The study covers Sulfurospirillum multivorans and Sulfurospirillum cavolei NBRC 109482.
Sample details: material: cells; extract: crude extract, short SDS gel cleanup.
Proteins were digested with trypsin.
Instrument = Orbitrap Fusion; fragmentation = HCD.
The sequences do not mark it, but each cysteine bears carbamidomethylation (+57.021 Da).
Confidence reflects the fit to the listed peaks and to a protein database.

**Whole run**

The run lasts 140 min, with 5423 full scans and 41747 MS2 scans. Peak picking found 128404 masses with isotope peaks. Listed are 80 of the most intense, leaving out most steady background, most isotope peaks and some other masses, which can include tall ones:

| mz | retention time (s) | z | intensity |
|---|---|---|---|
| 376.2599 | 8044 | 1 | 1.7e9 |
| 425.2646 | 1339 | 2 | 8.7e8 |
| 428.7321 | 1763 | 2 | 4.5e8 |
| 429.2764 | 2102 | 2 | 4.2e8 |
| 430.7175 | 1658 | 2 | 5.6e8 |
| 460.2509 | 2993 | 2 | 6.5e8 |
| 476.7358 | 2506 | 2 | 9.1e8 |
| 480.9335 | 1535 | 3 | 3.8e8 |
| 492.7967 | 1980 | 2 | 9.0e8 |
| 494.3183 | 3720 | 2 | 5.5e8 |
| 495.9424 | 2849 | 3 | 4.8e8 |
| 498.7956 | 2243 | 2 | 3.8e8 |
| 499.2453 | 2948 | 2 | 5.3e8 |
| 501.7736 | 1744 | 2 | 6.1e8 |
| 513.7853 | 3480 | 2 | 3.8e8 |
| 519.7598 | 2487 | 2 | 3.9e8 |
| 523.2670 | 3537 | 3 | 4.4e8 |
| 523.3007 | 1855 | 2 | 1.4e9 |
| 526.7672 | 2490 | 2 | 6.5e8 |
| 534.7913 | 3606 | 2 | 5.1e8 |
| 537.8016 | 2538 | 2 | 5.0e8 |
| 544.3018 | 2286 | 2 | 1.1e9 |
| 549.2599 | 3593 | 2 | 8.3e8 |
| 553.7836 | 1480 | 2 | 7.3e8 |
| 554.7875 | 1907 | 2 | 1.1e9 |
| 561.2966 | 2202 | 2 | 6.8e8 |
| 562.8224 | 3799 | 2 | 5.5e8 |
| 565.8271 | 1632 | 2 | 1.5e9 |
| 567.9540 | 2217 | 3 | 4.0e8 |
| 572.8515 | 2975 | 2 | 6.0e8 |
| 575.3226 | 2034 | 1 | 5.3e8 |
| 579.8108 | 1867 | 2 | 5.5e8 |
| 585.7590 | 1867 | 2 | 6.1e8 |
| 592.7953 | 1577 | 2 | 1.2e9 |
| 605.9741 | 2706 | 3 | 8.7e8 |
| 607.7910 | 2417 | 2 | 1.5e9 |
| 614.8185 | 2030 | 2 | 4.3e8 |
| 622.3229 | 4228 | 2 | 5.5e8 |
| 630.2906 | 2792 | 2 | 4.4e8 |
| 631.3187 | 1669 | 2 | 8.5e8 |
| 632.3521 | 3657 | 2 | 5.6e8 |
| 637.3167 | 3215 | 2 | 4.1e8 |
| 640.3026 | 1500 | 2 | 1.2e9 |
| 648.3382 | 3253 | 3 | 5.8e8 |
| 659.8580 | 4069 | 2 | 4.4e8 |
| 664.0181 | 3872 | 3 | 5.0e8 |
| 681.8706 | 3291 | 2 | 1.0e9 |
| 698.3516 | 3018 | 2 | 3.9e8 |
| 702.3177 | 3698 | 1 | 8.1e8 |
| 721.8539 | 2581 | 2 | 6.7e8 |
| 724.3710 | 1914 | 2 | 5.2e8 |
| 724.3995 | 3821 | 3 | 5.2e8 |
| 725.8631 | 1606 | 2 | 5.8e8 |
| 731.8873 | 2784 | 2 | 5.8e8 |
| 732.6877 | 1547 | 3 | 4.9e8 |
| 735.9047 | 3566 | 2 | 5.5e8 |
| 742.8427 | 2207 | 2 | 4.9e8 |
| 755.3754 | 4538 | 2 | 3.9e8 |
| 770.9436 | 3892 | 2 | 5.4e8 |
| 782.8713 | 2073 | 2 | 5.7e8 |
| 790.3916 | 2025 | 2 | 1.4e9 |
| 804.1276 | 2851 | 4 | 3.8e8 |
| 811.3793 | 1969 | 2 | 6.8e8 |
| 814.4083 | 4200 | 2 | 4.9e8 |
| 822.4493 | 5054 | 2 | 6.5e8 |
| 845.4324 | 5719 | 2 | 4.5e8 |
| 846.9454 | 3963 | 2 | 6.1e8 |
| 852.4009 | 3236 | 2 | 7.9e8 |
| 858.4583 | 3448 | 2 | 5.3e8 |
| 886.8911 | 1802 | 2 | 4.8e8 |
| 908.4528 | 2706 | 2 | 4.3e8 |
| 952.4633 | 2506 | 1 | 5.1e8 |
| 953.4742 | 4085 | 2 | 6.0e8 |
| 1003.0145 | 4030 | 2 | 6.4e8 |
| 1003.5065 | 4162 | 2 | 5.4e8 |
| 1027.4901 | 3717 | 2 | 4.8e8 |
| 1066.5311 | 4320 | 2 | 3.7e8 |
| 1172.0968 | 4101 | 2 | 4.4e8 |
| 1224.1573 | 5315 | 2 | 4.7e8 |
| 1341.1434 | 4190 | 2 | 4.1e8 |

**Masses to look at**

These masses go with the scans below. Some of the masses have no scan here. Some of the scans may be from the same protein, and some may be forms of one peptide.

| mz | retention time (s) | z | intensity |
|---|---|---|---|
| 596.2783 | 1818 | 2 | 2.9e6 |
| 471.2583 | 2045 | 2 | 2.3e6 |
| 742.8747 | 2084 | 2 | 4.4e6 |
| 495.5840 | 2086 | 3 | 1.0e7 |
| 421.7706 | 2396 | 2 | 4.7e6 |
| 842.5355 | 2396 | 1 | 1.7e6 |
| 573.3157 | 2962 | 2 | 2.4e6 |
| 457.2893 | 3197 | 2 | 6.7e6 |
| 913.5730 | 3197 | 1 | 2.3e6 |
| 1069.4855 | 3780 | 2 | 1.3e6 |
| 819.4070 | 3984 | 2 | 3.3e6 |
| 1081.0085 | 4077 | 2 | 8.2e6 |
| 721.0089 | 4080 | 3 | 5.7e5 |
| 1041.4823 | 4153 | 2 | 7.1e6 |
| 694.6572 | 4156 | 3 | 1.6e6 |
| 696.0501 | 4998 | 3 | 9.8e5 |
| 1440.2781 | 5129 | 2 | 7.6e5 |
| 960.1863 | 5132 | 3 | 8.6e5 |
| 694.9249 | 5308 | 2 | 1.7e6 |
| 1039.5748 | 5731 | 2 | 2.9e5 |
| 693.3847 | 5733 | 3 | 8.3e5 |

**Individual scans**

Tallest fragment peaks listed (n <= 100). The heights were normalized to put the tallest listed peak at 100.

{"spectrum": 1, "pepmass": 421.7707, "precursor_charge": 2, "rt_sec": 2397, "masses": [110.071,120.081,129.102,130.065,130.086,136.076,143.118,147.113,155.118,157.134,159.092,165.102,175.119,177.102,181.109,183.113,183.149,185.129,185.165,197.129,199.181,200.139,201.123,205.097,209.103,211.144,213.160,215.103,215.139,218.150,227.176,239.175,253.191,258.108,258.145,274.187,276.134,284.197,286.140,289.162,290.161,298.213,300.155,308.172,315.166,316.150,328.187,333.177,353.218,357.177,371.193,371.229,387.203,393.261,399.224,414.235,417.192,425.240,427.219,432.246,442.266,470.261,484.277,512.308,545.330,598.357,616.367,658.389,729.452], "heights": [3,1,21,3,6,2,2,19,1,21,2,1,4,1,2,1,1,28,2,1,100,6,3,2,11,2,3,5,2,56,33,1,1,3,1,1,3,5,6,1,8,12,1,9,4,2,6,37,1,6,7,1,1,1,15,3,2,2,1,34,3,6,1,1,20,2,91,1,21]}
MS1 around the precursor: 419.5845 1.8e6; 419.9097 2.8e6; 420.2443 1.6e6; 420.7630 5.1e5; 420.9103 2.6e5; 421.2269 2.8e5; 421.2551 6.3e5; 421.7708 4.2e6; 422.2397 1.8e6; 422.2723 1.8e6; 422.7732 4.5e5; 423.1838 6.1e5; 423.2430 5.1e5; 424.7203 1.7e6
Possible identities:
1) LLAIVDAK (very high)
Source protein: Cell division protein FtsZ (ftsZ, A0AA86AMK4)
Fragment assignments:
- 199.181: a2
- 616.367: y6
- 218.150: y2
- 333.177: y3
- 432.246: y4
- 227.176: b2
- 185.129: internal LA
- 157.134: internal LA-28
- 129.102: y1-18
- 729.452: y7
- 545.330: y5
- 147.113: y1
- 399.224: internal AIVD
- 298.213: b3
- 328.187: internal IVD
- 200.139: y2-18
- 286.140: internal VDA
- 130.086: y1-17
- 284.197: internal AIV
- 215.103: internal VD
- 315.166: y3-18
- 414.235: y4-18
- 213.160: internal IV
- 201.123: y2-17
- 185.165: internal IV-28
- 598.357: y6-18
- 316.150: y3-17

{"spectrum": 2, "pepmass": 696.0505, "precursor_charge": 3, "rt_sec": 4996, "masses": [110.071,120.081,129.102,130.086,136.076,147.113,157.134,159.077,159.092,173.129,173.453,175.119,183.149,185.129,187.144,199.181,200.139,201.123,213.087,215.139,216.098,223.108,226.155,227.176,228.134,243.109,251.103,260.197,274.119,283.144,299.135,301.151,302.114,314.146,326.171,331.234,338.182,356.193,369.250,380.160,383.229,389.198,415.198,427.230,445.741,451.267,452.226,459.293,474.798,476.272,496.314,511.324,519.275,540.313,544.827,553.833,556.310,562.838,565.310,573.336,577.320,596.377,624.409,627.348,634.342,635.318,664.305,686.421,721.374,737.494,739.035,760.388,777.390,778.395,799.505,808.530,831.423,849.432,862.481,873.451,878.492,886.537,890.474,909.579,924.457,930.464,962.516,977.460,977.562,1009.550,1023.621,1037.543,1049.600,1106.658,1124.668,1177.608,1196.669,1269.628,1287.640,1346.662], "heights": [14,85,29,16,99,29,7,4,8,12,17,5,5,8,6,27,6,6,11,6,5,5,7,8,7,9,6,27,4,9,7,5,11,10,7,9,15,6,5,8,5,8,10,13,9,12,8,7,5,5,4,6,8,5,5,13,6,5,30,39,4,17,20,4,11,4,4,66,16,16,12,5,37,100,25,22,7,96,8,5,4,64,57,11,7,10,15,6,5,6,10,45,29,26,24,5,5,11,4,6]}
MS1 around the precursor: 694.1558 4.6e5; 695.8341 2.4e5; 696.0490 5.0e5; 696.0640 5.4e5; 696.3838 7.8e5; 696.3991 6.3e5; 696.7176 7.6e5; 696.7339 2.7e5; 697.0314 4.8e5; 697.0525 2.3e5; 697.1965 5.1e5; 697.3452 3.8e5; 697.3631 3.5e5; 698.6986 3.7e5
Possible identities:
1) ISHINPDLFYSILNQAIK (very high)
Source protein: Radical SAM protein (SMUL_1795, A0AA86DZZ2)
Fragment assignments:
- 136.076: Imm-Y
- 120.081: Imm-F
- 686.421: y6
- 886.537: y8
- 890.474: b8
- 1037.543: b9
- 573.336: y5
- 777.390: b7
- 565.310: b5
- 1049.600: y9
- 147.113: y1
- 129.102: y1-18
- 199.181: internal IL-28
- 260.197: y2
- 799.505: y7
- 130.086: y1-17
- 338.182: b3
- 110.071: Imm-H
- 427.230: internal LNQA
- 451.267: b4
- 173.129: a2
- 213.087: internal PD
- 1269.628: b11-18
- 314.146: internal NQA
- 243.109: internal NQ
- 331.234: y3
- 445.741: b8^2+
- 185.129: internal AI
- 389.198: b7^2+
- 227.176: internal IL
- 519.275: b9^2+
- 452.226: internal SHIN
- 862.481: a8
- 459.293: y4
- 326.171: internal PDL
- 228.134: internal IN
- 157.134: internal AI-28
- 201.123: b2
- 251.103: internal YS
- 200.139: internal IN-28
- 356.193: internal LNQ
- 1009.550: a9
- 556.310: y5-17
- 873.451: b8-17
- 1196.669: y10
- 223.108: internal YS-28
- 1287.640: b11
- 635.318: b11-18^2+

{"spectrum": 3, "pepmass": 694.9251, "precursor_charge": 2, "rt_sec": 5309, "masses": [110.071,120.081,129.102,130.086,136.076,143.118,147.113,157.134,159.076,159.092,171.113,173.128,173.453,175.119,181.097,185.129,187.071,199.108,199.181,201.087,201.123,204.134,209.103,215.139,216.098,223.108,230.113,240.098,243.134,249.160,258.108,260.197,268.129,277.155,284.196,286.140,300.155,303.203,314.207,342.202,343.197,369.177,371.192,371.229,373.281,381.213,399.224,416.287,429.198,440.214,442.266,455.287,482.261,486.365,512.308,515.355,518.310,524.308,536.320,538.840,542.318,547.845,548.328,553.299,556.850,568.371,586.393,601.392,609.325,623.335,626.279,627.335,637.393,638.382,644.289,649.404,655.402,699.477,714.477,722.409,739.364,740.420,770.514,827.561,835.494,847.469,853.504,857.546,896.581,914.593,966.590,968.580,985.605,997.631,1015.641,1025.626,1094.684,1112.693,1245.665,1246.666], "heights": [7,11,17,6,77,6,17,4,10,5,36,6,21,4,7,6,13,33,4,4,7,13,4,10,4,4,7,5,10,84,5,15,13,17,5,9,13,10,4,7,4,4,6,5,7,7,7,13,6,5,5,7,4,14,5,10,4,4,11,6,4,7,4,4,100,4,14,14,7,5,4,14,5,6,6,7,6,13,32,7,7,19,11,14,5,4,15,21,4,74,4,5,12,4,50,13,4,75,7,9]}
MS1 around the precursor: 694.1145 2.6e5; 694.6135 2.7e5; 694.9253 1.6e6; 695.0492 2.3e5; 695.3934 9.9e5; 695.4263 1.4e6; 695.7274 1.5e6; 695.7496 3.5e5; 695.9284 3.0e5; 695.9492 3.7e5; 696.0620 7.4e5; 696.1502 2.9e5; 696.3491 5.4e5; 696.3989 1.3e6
Possible identities:
1) LYPTSILDLIIK (very high)
Source protein: Glycosyl transferase, group 2 family protein (SMUL_2926, A0AA86AQN6)
Fragment assignments:
- 556.850: y10^2+
- 249.160: a2
- 136.076: Imm-Y
- 1112.693: y10
- 914.593: y8
- 1015.641: y9
- 171.113: internal PT-28
- 199.108: internal PT
- 714.477: y6
- 147.113: y1
- 129.102: y1-18
- 277.155: b2
- 260.197: y2
- 486.365: y4
- 827.561: y7
- 601.392: y5
- 627.335: internal PTSILD
- 268.129: internal PTS-18
- 286.140: internal PTS
- 181.097: internal PT-18
- 399.224: internal PTSI
- 455.287: internal ILDL
- 547.845: y10-18^2+
- 373.281: y3
- 201.123: internal SI
- 342.202: internal ILD
- 130.086: y1-17
- 638.382: y11^2+
- 173.128: internal SI-28
- 512.308: internal PTSIL
- 997.631: y9-18
- 314.207: internal SIL
- 1094.684: y10-18
- 896.581: y8-18

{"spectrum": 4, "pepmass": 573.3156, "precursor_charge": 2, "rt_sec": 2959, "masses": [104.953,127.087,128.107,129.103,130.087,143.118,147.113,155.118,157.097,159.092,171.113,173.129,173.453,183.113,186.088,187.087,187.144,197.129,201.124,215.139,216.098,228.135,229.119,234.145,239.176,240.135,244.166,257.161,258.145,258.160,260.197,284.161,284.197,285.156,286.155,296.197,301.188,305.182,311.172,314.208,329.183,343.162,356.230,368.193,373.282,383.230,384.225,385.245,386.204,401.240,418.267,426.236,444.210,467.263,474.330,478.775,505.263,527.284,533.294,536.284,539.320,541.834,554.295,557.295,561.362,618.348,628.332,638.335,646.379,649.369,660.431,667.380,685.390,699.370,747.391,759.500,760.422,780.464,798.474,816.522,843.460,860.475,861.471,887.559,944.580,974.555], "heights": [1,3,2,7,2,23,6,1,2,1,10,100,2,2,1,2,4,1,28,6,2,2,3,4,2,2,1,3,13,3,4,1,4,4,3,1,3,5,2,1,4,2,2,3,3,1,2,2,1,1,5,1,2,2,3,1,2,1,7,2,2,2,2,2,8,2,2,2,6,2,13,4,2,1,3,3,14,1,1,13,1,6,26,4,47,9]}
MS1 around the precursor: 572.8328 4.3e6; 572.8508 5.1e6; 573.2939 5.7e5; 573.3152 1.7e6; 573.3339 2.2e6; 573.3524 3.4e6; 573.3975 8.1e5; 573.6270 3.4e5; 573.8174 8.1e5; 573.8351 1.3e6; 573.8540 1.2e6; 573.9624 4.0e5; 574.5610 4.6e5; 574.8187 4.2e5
Possible identities:
1) VWLEITQEK (high)
Source protein: Bacteriophage T5 Orf172 DNA-binding domain-containing protein (SMUL_2941, A0AA86AQP5)
Fragment assignments:
- 258.145: y2-18
- 129.103: y1-18
- 860.475: y7
- 147.113: y1
- 286.155: b2
- 747.391: y6
- 258.160: a2
- 130.087: y1-17
- 618.348: y5
- 505.263: y4
- 386.204: y3-18
- 159.092: Imm-W
Probably mixed in: TVGAGVVSTIIK (2+, m/z 572.85): b2 201.124, y2 260.197, b4 329.183, y3 373.282, y4 474.330, y5 561.362, y6 660.431, y7 759.500, y8 816.522, y9 887.559, y10 944.580

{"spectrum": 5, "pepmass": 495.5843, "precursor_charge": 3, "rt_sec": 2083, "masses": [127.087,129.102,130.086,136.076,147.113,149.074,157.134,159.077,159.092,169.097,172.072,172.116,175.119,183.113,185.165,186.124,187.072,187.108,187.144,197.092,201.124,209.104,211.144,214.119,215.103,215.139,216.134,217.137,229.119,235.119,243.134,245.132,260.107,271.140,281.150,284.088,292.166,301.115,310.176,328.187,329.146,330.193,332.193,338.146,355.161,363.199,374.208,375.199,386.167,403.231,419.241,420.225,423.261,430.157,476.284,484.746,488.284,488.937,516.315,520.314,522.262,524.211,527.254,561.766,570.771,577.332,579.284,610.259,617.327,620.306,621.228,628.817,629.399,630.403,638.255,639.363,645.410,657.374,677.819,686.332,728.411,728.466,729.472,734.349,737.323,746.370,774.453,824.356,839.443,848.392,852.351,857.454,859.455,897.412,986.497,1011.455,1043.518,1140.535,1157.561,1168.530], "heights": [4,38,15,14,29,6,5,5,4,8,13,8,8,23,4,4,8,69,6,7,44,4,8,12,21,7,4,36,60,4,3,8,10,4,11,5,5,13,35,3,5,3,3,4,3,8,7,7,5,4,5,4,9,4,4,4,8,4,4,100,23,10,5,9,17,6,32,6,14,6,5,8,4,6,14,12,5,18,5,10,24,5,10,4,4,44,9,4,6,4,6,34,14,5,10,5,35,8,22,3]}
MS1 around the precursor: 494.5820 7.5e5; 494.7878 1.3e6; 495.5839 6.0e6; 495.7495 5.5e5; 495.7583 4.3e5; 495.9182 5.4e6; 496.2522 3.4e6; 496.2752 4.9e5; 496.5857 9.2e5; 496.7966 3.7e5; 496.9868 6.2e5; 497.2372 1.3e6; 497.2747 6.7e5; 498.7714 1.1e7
Possible identities:
1) IDVNGEEAHPLYK (very high)
Source protein: Glutathione peroxidase (gpo, A0AA86DYH7)
Fragment assignments:
- 520.314: y4
- 187.108: internal DV-28
- 229.119: b2
- 201.124: a2
- 129.102: y1-18
- 310.176: y2
- 1043.518: y9
- 857.454: y7
- 579.284: y10^2+
- 147.113: y1
- 728.411: y6
- 522.262: y9^2+
- 1157.561: y10
- 215.103: internal DV
- 657.374: y5
- 570.771: y10-17^2+
- 130.086: y1-17
- 136.076: Imm-Y
- 172.072: internal NG
- 301.115: internal NGE
- 214.119: internal VN
- 686.332: y12^2+
- 986.497: y8
- 423.261: y3
- 628.817: y11^2+
- 187.072: internal GE
- 1140.535: y10-17
- 211.144: internal PL
- 374.208: internal PLY
- 839.443: y7-18
- 620.306: y11-17^2+
- 329.146: internal DVN
- 677.819: y12-17^2+
- 419.241: internal AHPL
- 292.166: y2-18
- 159.077: internal GE-28
- 386.167: internal DVNG
- 186.124: internal VN-28
- 209.104: internal AH
- 484.746: y8-18^2+
- 235.119: internal HP
- 271.140: internal VNG
- 430.157: internal NGEE
- 420.225: y7-18^2+
- 338.146: internal EAH
- 328.187: b3

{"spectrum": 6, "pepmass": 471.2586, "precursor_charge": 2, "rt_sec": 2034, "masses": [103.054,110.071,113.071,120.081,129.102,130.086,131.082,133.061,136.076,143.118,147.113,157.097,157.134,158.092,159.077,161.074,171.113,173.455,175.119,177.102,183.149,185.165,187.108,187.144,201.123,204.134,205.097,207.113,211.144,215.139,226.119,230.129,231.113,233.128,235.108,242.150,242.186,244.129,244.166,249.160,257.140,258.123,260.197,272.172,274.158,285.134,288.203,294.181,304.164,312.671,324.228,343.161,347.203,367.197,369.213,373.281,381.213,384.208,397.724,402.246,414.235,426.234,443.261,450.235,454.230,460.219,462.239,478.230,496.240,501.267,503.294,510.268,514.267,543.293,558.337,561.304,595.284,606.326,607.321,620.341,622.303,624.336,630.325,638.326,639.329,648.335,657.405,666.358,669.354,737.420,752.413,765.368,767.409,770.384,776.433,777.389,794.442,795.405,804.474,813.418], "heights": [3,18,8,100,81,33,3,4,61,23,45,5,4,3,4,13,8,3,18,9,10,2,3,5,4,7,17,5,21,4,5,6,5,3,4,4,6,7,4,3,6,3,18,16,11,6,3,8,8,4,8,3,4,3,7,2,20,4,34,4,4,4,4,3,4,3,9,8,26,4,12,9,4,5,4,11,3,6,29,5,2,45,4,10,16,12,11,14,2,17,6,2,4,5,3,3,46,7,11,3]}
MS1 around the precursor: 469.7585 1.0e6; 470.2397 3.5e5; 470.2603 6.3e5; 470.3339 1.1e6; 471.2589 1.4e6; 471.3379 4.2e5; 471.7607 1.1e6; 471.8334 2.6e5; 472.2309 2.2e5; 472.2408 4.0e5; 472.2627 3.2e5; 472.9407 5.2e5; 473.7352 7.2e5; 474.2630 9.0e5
Possible identities:
1) FGIKDSFK (very high)
Source protein: Cell division protein FtsZ (ftsZ, A0AA86AMK4)
Fragment assignments:
- 120.081: Imm-F
- 129.102: y1-18
- 794.442: y7
- 147.113: y1
- 624.336: y5
- 397.724: y7^2+
- 130.086: y1-17
- 496.240: y4
- 143.118: internal GI-28
- 381.213: y3
- 737.420: y6
- 205.097: b2
- 648.335: b6
- 561.304: b5
- 177.102: a2
- 478.230: y4-18
- 171.113: internal GI
- 294.181: y2
- 244.129: internal KD
- 795.405: b7
- 369.213: y6^2+
- 242.186: internal IK
- 606.326: y5-18
- 620.341: a6
- 543.293: b5-18
- 207.113: internal SF-28
- 767.409: a7
- 630.325: b6-18
- 312.671: y5^2+
- 414.235: internal GIKD
- 235.108: internal SF
- 776.433: y7-18
- 777.389: b7-18

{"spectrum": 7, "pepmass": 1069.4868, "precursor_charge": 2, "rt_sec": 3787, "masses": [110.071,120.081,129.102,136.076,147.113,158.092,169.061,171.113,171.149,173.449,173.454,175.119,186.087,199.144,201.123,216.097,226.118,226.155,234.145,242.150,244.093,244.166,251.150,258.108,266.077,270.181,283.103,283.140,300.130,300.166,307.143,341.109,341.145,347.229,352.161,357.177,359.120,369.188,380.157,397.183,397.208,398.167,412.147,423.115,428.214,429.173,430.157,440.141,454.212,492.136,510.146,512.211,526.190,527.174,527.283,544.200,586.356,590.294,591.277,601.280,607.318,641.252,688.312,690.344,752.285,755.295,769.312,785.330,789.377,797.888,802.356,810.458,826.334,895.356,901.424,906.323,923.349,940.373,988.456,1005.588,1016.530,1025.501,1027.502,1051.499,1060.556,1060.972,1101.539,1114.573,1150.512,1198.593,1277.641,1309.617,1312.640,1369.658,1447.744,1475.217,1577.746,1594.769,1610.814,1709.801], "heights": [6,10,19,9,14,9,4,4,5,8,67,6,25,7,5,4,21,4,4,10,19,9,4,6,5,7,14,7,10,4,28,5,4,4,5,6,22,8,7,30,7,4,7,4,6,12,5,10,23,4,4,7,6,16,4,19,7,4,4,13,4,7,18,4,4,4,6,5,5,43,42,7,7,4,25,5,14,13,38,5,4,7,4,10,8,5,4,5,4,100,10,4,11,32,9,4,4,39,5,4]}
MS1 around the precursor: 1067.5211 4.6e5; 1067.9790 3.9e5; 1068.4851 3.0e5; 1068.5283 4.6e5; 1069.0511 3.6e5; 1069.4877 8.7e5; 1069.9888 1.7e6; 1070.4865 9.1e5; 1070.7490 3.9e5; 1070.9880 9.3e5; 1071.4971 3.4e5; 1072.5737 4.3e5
Possible identities:
1) NANEDPQGNPLSVNSFFCK (very high)
Source protein: Radical SAM protein (SMUL_1795, A0AA86DZZ2)
Fragment assignments:
- 1198.593: y10
- 797.888: y14^2+
- 802.356: y6
- 1594.769: y14
- 988.456: y8
- 1369.658: y12
- 397.183: internal PQGN
- 307.143: y2
- 901.424: y7
- 186.087: b2
- 454.212: y3
- 359.120: internal NED
- 226.118: internal PQ
- 544.200: b5
- 244.093: internal NE
- 129.102: y1-18
- 688.312: y5
- 527.174: b5-17
- 283.103: b3-17
- 923.349: b9-17
- 147.113: y1
- 940.373: b9
- 601.280: y4
- 429.173: b4
- 1312.640: y11
- 120.081: Imm-F
- 300.130: b3
- 158.092: a2
- 826.334: b8
- 412.147: b4-17
- 283.140: internal PQG
- 641.252: b6
- 769.312: b7
- 526.190: b5-18
- 789.377: y14-17^2+
- 341.109: internal NED-18
- 430.157: internal ANED
- 1060.972: prec-17^2+
- 201.123: internal LS
- 785.330: y6-17
- 1101.539: y9
- 1709.801: y15
- 1150.512: b11
- 398.167: internal DPQG
- 341.145: internal DPQ
- 1577.746: y14-17
- 169.061: b2-17
- 752.285: b7-17
- 216.097: internal NE-28
- 607.318: internal PQGNPL

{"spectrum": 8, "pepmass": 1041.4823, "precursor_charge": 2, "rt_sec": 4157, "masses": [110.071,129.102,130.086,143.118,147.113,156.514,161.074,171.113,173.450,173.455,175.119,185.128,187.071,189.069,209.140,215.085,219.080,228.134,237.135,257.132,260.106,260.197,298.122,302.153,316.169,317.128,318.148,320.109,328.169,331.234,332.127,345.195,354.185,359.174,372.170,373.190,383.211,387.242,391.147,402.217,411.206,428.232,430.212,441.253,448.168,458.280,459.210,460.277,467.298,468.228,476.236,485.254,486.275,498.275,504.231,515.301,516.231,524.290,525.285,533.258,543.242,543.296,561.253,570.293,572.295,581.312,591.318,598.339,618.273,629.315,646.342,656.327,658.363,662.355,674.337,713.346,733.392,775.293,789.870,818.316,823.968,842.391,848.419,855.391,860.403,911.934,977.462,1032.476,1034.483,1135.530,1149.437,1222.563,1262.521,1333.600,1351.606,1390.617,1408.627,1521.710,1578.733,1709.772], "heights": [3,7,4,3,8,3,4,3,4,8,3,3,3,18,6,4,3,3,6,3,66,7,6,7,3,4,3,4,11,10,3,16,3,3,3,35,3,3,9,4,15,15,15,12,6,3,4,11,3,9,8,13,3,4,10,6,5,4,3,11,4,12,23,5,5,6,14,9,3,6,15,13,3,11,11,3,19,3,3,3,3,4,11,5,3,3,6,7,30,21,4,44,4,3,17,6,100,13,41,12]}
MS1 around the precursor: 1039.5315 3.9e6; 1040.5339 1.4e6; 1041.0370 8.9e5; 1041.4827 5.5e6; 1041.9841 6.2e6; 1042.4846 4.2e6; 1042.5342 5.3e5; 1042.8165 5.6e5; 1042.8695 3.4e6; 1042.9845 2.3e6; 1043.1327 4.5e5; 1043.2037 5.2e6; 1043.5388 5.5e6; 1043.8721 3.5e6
Possible identities:
1) GMALMGIGESTGEDAAMEAIK (very high)
Source protein: Cell division protein FtsZ (ftsZ, A0AA86AMK4)
Fragment assignments:
- 1408.627: y14
- 260.106: b3
- 1222.563: y12
- 1578.733: y16
- 373.190: b4
- 1034.483: y10
- 561.253: b6
- 1135.530: y11
- 733.392: y7
- 189.069: b2
- 1351.606: y13
- 345.195: a4
- 646.342: a7
- 591.318: y5
- 1521.710: y15
- 656.327: b7-18
- 1709.772: y17
- 460.277: y4
- 662.355: y6
- 848.419: y8
- 674.337: b7
- 533.258: a6
- 331.234: y3
- 504.231: b5
- 476.236: a5
- 147.113: y1
- 302.153: internal LMG
- 1032.476: prec-18^2+
- 129.102: y1-18
- 260.197: y2
- 1390.617: y14-18
- 977.462: y9
- 855.391: y17^2+
- 543.242: b6-18
- 842.391: b9-18
- 130.086: y1-17
- 161.074: a2
- 185.128: internal AL
- 789.870: y16^2+
- 1333.600: y13-18
- 860.403: b9
- 316.169: internal MAL
- 228.134: internal GIG
- 911.934: y18^2+
- 171.113: internal GI
- 332.127: internal AME
- 143.118: internal GI-28
- 359.174: internal MGIG
- 187.071: internal GE
- 713.346: b8-18

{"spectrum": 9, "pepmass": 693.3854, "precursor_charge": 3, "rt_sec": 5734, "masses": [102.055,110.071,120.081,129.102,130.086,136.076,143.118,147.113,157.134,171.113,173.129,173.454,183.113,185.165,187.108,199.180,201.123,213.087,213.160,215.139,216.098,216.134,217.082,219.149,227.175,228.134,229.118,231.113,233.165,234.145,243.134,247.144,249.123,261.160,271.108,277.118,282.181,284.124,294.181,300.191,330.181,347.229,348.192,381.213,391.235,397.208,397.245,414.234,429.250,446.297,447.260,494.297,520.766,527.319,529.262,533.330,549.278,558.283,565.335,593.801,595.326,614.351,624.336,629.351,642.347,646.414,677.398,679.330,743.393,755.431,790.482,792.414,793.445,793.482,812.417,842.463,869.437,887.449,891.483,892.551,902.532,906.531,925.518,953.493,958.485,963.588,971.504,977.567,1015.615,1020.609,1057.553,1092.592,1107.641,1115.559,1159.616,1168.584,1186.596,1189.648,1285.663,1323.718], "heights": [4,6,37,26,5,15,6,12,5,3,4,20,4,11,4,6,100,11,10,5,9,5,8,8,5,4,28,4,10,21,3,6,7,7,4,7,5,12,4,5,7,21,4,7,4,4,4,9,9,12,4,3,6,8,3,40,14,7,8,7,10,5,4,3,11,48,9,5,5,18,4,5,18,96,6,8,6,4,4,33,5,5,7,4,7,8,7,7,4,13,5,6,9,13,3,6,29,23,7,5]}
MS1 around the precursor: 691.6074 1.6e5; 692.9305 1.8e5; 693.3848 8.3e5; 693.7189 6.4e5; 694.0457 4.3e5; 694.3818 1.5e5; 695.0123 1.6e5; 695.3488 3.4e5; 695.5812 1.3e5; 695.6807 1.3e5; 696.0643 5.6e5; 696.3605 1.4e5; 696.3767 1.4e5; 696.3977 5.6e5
Possible identities:
1) DIGDKILSESGAVFLSVLSK (very high)
Source protein: Radical SAM protein (SMUL_1795, A0AA86DZZ2)
Fragment assignments:
- 201.123: a2
- 793.482: y7
- 646.414: y6
- 533.330: y5
- 120.081: Imm-F
- 892.551: y8
- 1186.596: b12
- 229.118: b2
- 129.102: y1-18
- 347.229: y3
- 234.145: y2
- 755.431: b7
- 549.278: b11-18^2+
- 1020.609: y10
- 1115.559: b11
- 147.113: y1
- 446.297: y4
- 642.347: b6
- 233.165: internal FL-28
- 1107.641: y11
- 414.234: internal IGDK
- 216.098: internal SGA
- 219.149: internal VF-28
- 963.588: y9
- 842.463: b8
- 217.082: internal SE
- 925.518: y18^2+
- 971.504: b9
- 1285.663: b13
- 593.801: b12^2+
- 330.181: internal FLS-18
- 558.283: b11^2+
- 261.160: internal FL
- 199.180: internal IL-28
- 247.144: internal VF
- 520.766: b10-18^2+
- 143.118: internal IG-28
- 1168.584: b12-18
- 300.191: internal LSV
- 130.086: y1-17
- 1323.718: y13
- 282.181: internal LSV-18
- 227.175: internal IL
- 215.139: y4-17^2+
- 614.351: a6
- 216.134: y2-18
- 228.134: internal GAV
- 348.192: internal FLS
- 953.493: b9-18
- 624.336: b6-18
- 187.108: internal SV
- 397.245: y7^2+
- 447.260: internal VFLS
- 102.055: Imm-E
- 529.262: b5
- 171.113: internal IG
Probably mixed in: VLLSTDYVPDALVEALSFK (3+, m/z 694.05): b2 213.160, y2 294.181, y3 381.213, y4 494.297, y5 565.335, b6 629.351, b7 792.414, y7 793.445, b8 891.483, y8 906.531, y9 977.567, y10 1092.592, y11 1189.648

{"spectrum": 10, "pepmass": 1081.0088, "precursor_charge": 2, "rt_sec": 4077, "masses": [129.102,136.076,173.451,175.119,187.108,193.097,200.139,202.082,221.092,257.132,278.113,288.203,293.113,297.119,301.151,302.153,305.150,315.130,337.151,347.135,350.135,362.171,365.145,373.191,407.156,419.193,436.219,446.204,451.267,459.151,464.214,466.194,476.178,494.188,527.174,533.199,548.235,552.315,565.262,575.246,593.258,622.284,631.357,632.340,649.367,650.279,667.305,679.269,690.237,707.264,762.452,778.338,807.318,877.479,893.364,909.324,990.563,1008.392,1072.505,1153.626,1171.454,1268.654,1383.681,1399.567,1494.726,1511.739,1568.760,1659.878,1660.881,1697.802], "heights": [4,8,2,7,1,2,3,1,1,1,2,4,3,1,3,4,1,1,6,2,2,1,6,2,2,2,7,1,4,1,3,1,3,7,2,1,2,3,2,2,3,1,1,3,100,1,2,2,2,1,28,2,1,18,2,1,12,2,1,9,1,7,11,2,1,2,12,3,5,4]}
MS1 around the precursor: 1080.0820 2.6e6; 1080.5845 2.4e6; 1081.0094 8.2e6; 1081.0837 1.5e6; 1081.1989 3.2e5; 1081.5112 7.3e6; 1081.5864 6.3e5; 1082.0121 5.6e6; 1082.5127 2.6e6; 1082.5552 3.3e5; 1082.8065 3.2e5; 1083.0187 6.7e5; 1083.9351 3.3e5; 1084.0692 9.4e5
Possible identities:
1) VSGGYEGQDDYLDIPTYIR (very high)
Source protein: Cell division protein FtsZ (ftsZ, A0AA86AMK4)
Fragment assignments:
- 649.367: y5
- 762.452: y6
- 877.479: y7
- 990.563: y8
- 1568.760: y13
- 1383.681: y11
- 1153.626: y9
- 136.076: Imm-Y
- 175.119: y1
- 1268.654: y10
- 436.219: a5
- 365.145: internal SGGY
- 288.203: y2
- 451.267: y3
- 1697.802: y14
- 593.258: b6
- 293.113: internal YE
- 552.315: y4
- 464.214: b5
- 301.151: b4
- 632.340: y5-17
- 407.156: internal GGYE
- 1399.567: b13
- 1511.739: y12
- 778.338: b8
- 278.113: internal GGY
- 565.262: a6
- 575.246: b6-18
- 1008.392: b10
- 893.364: b9
- 350.135: internal GYE
- 193.097: internal GY-28
- 187.108: b2
- 202.082: internal SGG
- 631.357: y5-18
- 221.092: internal GY
- 297.119: internal EGQ-18
- 362.171: internal PTY
- 1072.505: prec-17^2+
- 1171.454: b11
- 1494.726: y12-17
- 315.130: internal EGQ
- 446.204: b5-18
- 650.279: b7
- 622.284: a7

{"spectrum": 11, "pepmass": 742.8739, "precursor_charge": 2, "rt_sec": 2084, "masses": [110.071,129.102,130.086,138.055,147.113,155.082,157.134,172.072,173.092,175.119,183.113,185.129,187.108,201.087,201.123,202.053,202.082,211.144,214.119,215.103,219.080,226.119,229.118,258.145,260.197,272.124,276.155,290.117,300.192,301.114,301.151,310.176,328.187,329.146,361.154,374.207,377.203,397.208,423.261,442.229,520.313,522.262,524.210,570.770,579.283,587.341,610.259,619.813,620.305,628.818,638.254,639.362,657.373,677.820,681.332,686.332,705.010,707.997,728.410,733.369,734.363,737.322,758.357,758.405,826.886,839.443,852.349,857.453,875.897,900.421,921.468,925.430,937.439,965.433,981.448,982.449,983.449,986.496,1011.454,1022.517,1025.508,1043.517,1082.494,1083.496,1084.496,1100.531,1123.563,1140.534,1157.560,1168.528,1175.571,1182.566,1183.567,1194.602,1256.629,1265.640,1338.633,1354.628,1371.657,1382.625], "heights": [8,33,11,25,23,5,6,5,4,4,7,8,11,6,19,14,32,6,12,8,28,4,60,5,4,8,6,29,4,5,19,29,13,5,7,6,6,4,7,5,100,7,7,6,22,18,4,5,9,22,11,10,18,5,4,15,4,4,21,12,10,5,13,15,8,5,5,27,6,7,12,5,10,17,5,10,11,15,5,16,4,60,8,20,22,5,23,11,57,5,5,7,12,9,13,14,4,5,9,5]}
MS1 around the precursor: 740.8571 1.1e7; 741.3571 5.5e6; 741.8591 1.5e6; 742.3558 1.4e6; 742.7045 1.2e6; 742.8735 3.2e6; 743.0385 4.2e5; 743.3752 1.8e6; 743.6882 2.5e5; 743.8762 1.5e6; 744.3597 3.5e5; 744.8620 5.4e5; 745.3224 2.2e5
The same neutral mass as scan 5, at another charge and at about the same time. Shared peaks include that scan's y7, y8, y9, y9^2+, y10, y10^2+, y11^2+ and y12^2+.
Possible identities:
1) IDVNGEEAHPLYK (very high)
Source protein: Glutathione peroxidase (gpo, A0AA86DYH7)
Fragment assignments:
- 520.313: y4
- 1043.517: y9
- 229.118: b2
- 1157.560: y10
- 129.102: y1-18
- 310.176: y2
- 857.453: y7
- 147.113: y1
- 628.818: y11^2+
- 579.283: y10^2+
- 728.410: y6
- 201.123: a2
- 657.373: y5
- 965.433: b9
- 686.332: y12^2+
- 986.496: y8
- 1256.629: y11
- 328.187: b3
- 214.119: internal VN
- 130.086: y1-17
- 1140.534: y10-17
- 187.108: internal DV-28
- 734.363: prec-17^2+
- 937.439: a9
- 1371.657: y12
- 620.305: y11-17^2+
- 215.103: internal DV
- 110.071: Imm-H
- 423.261: y3
- 522.262: y9^2+
- 570.770: y10-17^2+
- 374.207: internal PLY
- 201.087: internal EA
- 211.144: internal PL
- 329.146: internal DVN
- 677.820: y12-17^2+
- 172.072: internal NG
- 1175.571: b11
- 301.114: internal NGE
- 1354.628: y12-17
- 442.229: b4
- 839.443: y7-18
- 619.813: y11-18^2+
- 1338.633: b12
- 300.192: a3
- 1025.508: y9-18
- 173.092: internal EA-28

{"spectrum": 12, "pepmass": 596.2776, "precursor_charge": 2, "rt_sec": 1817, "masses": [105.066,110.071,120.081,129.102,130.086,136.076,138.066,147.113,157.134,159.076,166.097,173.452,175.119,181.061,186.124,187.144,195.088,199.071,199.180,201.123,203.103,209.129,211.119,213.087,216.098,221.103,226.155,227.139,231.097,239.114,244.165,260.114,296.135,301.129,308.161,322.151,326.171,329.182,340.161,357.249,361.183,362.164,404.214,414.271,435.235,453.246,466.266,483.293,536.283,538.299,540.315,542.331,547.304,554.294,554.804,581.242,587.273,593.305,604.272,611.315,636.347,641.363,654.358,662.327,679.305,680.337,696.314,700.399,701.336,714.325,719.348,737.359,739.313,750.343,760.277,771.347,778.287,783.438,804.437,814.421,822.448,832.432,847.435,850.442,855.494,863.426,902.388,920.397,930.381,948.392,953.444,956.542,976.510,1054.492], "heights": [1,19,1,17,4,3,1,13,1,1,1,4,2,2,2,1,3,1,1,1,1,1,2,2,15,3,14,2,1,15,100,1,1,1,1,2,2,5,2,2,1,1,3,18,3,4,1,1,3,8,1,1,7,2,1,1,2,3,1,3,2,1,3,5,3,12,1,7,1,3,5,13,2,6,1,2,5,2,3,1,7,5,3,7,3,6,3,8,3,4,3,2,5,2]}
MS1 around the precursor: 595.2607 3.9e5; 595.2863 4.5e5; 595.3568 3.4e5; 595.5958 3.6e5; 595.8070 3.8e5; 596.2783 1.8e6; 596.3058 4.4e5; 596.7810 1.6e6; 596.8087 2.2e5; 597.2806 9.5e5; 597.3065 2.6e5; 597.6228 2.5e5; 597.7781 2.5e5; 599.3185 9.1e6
Possible identities: unidentified

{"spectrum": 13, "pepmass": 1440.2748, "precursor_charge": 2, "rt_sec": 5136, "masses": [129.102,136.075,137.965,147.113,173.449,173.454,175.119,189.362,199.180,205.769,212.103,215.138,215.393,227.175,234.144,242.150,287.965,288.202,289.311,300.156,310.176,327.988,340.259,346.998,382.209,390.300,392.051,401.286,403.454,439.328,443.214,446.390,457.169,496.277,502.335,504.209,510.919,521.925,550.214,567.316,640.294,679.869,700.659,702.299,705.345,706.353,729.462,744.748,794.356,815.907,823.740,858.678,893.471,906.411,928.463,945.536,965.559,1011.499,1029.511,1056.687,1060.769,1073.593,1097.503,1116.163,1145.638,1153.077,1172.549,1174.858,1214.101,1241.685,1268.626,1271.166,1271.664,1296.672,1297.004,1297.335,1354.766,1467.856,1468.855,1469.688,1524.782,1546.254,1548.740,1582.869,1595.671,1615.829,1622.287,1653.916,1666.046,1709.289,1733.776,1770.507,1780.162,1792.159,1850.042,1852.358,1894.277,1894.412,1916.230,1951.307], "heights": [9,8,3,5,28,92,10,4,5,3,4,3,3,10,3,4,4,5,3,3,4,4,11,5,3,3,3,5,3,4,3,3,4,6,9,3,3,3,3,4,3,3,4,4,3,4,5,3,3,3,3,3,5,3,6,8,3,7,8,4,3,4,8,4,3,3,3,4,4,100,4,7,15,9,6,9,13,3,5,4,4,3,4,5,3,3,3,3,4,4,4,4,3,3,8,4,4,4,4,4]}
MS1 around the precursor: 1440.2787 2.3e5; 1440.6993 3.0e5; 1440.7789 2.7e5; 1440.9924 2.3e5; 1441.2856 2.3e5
Possible identities:
1) LIIVDDGSDTPVADIIPAQSENLTILR with an M+1 precursor (very high)
Source protein: Glycosyl transferase, group 2 family protein (SMUL_2926, A0AA86AQN6)
Fragment assignments:
- 1241.685: y11
- 1354.766: y12
- 340.259: b3
- 227.175: b2
- 175.119: y1
- 1296.672: b13
- 502.335: y4
- 1029.511: b10
- 1850.042: y17
- 945.536: y8
- 1011.499: b10-18
- 496.277: internal PVADI
- 928.463: b9
- 401.286: y3
- 729.462: y6
- 199.180: a2
- 288.202: y2
- 1468.855: y13 isotope
- 1582.869: y14
- 1073.593: y9
- 1524.782: b15
- 439.328: b4
- 300.156: internal ADI
- 1653.916: y15
- 443.214: internal IVDD
- 1467.856: y13

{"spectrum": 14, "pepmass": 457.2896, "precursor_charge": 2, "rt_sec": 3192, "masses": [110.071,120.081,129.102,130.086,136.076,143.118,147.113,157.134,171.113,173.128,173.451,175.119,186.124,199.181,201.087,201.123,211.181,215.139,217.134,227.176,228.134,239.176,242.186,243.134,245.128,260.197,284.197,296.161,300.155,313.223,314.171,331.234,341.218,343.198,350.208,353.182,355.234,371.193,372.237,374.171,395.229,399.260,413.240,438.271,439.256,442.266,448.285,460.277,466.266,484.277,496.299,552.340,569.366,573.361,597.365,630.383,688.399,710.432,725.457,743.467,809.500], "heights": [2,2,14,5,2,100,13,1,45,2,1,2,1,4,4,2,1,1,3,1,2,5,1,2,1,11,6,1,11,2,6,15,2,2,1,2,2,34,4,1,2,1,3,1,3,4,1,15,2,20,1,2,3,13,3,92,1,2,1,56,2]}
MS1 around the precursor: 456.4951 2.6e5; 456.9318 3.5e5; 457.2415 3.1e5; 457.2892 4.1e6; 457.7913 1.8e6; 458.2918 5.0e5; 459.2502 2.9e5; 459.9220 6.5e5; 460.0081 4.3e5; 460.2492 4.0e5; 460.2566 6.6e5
Possible identities:
1) GLLGIEAIK (very high)
Source protein: Glutathione peroxidase (gpo, A0AA86DYH7)
Fragment assignments:
- 143.118: a2
- 630.383: y6
- 743.467: y7
- 171.113: b2
- 371.193: internal GIEA
- 331.234: y3
- 460.277: y4
- 129.102: y1-18
- 147.113: y1
- 573.361: y5
- 300.155: internal GIE
- 260.197: y2
- 314.171: internal IEA
- 284.197: b3
- 130.086: y1-17
- 372.237: y7^2+
- 201.087: internal EA
- 442.266: y4-18
- 199.181: internal LL-28
- 413.240: internal LGIE
- 243.134: internal IE
- 341.218: b4
- 313.223: y3-18
- 448.285: prec-18^2+
- 242.186: y2-18
- 227.176: internal LL
- 215.139: internal IE-28
- 296.161: internal IEA-18
- 725.457: y7-18

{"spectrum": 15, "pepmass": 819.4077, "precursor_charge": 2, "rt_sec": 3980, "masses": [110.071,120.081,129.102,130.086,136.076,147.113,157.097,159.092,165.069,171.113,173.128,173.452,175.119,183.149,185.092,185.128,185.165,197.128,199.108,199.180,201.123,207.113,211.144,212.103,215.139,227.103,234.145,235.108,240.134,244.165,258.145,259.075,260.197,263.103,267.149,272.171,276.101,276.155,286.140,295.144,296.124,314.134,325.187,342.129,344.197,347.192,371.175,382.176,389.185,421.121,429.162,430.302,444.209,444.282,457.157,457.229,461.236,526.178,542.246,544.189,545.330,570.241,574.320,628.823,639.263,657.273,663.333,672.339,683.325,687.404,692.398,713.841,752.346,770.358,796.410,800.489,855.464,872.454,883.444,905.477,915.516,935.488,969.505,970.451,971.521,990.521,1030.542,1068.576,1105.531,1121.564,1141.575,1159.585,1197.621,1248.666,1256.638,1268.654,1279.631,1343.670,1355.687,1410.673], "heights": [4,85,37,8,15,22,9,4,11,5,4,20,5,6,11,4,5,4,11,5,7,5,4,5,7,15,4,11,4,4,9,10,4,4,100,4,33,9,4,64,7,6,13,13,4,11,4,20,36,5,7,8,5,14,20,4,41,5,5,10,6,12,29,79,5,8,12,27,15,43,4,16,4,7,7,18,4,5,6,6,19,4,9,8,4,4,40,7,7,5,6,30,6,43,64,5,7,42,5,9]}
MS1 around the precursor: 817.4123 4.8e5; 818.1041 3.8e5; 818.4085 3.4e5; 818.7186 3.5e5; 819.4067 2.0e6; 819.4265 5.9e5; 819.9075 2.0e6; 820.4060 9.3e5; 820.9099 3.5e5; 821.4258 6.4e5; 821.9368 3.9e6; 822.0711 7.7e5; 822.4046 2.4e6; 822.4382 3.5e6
Possible identities:
1) FFSPEDDILINAEK (very high)
Source protein: Bacteriophage T5 Orf172 DNA-binding domain-containing protein (SMUL_2941, A0AA86AQP5)
Fragment assignments:
- 267.149: a2
- 120.081: Imm-F
- 628.823: y11^2+
- 295.144: b2
- 1256.638: y11
- 687.404: y6
- 1343.670: y12
- 461.236: y4
- 1030.542: y9
- 129.102: y1-18
- 1159.585: y10
- 574.320: y5
- 672.339: y12^2+
- 147.113: y1
- 457.157: internal PEDD
- 382.176: b3
- 915.516: y8
- 800.489: y7
- 227.103: internal PE
- 683.325: internal PEDDIL
- 342.129: internal PED
- 570.241: internal PEDDI
- 663.333: y12-18^2+
- 199.108: internal PE-28
- 185.092: internal SP
- 347.192: y3
- 235.108: internal FS
- 276.155: y2
- 258.145: y2-18
- 157.097: internal SP-28
- 130.086: y1-17
- 296.124: internal SPE-18
- 429.162: internal SPED
- 314.134: internal SPE
- 1141.575: y10-18
- 207.113: internal FS-28
- 444.209: y4-17
- 457.229: internal DDIL
Probably mixed in: LGLSAEVNYFTPISK (2+, m/z 819.94): b2 171.113, y2 234.145, y4 444.282, y5 545.330, y6 692.398, y7 855.464, y8 969.505, y9 1068.576, y10 1197.621, y11 1268.654, y12 1355.687

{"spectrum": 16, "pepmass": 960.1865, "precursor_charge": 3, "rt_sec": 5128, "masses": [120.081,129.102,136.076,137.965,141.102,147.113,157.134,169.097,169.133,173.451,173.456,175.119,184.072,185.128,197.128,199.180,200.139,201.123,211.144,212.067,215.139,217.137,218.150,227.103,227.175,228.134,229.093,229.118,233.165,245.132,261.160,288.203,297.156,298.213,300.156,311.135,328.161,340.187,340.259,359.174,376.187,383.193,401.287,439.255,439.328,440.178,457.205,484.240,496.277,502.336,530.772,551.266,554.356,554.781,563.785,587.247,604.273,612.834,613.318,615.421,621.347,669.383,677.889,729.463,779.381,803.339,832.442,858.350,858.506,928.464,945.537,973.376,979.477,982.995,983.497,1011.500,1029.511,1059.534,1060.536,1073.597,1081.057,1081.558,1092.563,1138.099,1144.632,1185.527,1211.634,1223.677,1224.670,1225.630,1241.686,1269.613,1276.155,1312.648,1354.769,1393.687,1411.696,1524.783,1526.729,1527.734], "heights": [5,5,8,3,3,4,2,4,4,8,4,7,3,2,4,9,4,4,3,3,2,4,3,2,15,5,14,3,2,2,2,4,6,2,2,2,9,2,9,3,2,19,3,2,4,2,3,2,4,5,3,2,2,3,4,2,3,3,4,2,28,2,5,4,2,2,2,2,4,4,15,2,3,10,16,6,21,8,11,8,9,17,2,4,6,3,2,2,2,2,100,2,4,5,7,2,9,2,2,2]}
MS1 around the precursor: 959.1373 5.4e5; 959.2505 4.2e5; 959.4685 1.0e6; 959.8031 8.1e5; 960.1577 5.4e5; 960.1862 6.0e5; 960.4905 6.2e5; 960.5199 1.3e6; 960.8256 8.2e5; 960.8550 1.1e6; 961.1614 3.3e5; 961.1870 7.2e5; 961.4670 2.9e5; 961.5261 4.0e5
Possible identities:
1) LIIVDDGSDTPVADIIPAQSENLTILR (very high)
Source protein: Glycosyl transferase, group 2 family protein (SMUL_2926, A0AA86AQN6)
Fragment assignments:
- 1241.686: y11
- 621.347: y11^2+
- 1029.511: b10
- 383.193: internal PVAD
- 945.537: y8
- 227.175: b2
- 199.180: a2
- 1411.696: b14
- 340.259: b3
- 1073.597: y9
- 175.119: y1
- 1354.769: y12
- 297.156: internal PAQ
- 1011.500: b10-18
- 1144.632: y10
- 502.336: y4
- 677.889: y12^2+
- 228.134: internal NL
- 197.128: internal PV
- 288.203: y2
- 729.463: y6
- 169.133: internal PV-28
- 439.328: b4
- 858.506: y7
- 928.464: b9
- 169.097: internal PA
- 201.123: internal DI-28
- 200.139: internal NL-28
- 496.277: internal PVADI
- 229.118: internal DI
- 141.102: internal PA-28
- 401.287: y3
- 211.144: internal IP
- 612.834: y11-17^2+
- 1224.670: y11-17
- 1524.783: b15
- 439.255: internal DIIP
- 215.139: internal LT
- 300.156: internal ADI
- 1225.630: b12
- 554.356: b5
- 1223.677: y11-18
- 669.383: b6
- 1393.687: b14-18
- 615.421: y5

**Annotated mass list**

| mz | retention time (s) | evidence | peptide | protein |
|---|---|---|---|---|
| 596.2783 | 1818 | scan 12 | unassigned | - |
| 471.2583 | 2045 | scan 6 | FGIKDSFK | ftsZ |
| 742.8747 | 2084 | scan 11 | IDVNGEEAHPLYK | gpo |
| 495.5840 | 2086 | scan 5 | IDVNGEEAHPLYK | gpo |
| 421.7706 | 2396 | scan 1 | LLAIVDAK | ftsZ |
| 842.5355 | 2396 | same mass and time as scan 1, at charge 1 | LLAIVDAK | ftsZ |
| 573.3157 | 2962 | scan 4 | VWLEITQEK | Bacteriophage T5 Orf172 DNA-binding domain-containing protein (A0AA86AQP5) |
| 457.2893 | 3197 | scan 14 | GLLGIEAIK | gpo |
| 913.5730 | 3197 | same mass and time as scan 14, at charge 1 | GLLGIEAIK | gpo |
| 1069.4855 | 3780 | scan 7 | NANEDPQGNPLSVNSFFCK | Radical SAM protein (A0AA86DZZ2) |
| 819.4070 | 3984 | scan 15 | FFSPEDDILINAEK | Bacteriophage T5 Orf172 DNA-binding domain-containing protein (A0AA86AQP5) |
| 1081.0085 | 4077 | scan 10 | VSGGYEGQDDYLDIPTYIR | ftsZ |
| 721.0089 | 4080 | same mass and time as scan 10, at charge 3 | VSGGYEGQDDYLDIPTYIR | ftsZ |
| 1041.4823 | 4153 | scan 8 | GMALMGIGESTGEDAAMEAIK | ftsZ |
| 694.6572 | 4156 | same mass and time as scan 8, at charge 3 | GMALMGIGESTGEDAAMEAIK | ftsZ |
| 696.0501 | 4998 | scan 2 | ISHINPDLFYSILNQAIK | Radical SAM protein (A0AA86DZZ2) |
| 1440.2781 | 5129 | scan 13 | LIIVDDGSDTPVADIIPAQSENLTILR with an M+1 precursor | Glycosyl transferase, group 2 family protein (A0AA86AQN6) |
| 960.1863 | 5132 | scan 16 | LIIVDDGSDTPVADIIPAQSENLTILR | Glycosyl transferase, group 2 family protein (A0AA86AQN6) |
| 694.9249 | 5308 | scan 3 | LYPTSILDLIIK | Glycosyl transferase, group 2 family protein (A0AA86AQN6) |
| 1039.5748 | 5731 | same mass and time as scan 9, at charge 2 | DIGDKILSESGAVFLSVLSK | Radical SAM protein (A0AA86DZZ2) |
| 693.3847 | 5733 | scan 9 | DIGDKILSESGAVFLSVLSK | Radical SAM protein (A0AA86DZZ2) |

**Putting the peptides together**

- Scans 1, 6, 8 and 10: 4 peptides of Cell division protein FtsZ (ftsZ, A0AA86AMK4). These scans cover residues 169-184, 224-244 and 350-368 of its 372 residues.
- Scans 2, 7 and 9: 3 peptides of Radical SAM protein (SMUL_1795, A0AA86DZZ2). These scans cover residues 37-56, 179-196 and 456-474 of its 497 residues.
- Scans 3, 13 and 16: 2 peptides of Glycosyl transferase, group 2 family protein (SMUL_2926, A0AA86AQN6). These scans cover residues 28-54 and 151-162 of its 230 residues.
- Scans 4 and 15: 2 peptides of Bacteriophage T5 Orf172 DNA-binding domain-containing protein (SMUL_2941, A0AA86AQP5). These scans cover residues 133-141 and 168-181 of its 215 residues.
- Scans 5, 11 and 14: 2 peptides of Glutathione peroxidase (gpo, A0AA86DYH7). These scans cover residues 95-107 and 115-123 of its 158 residues.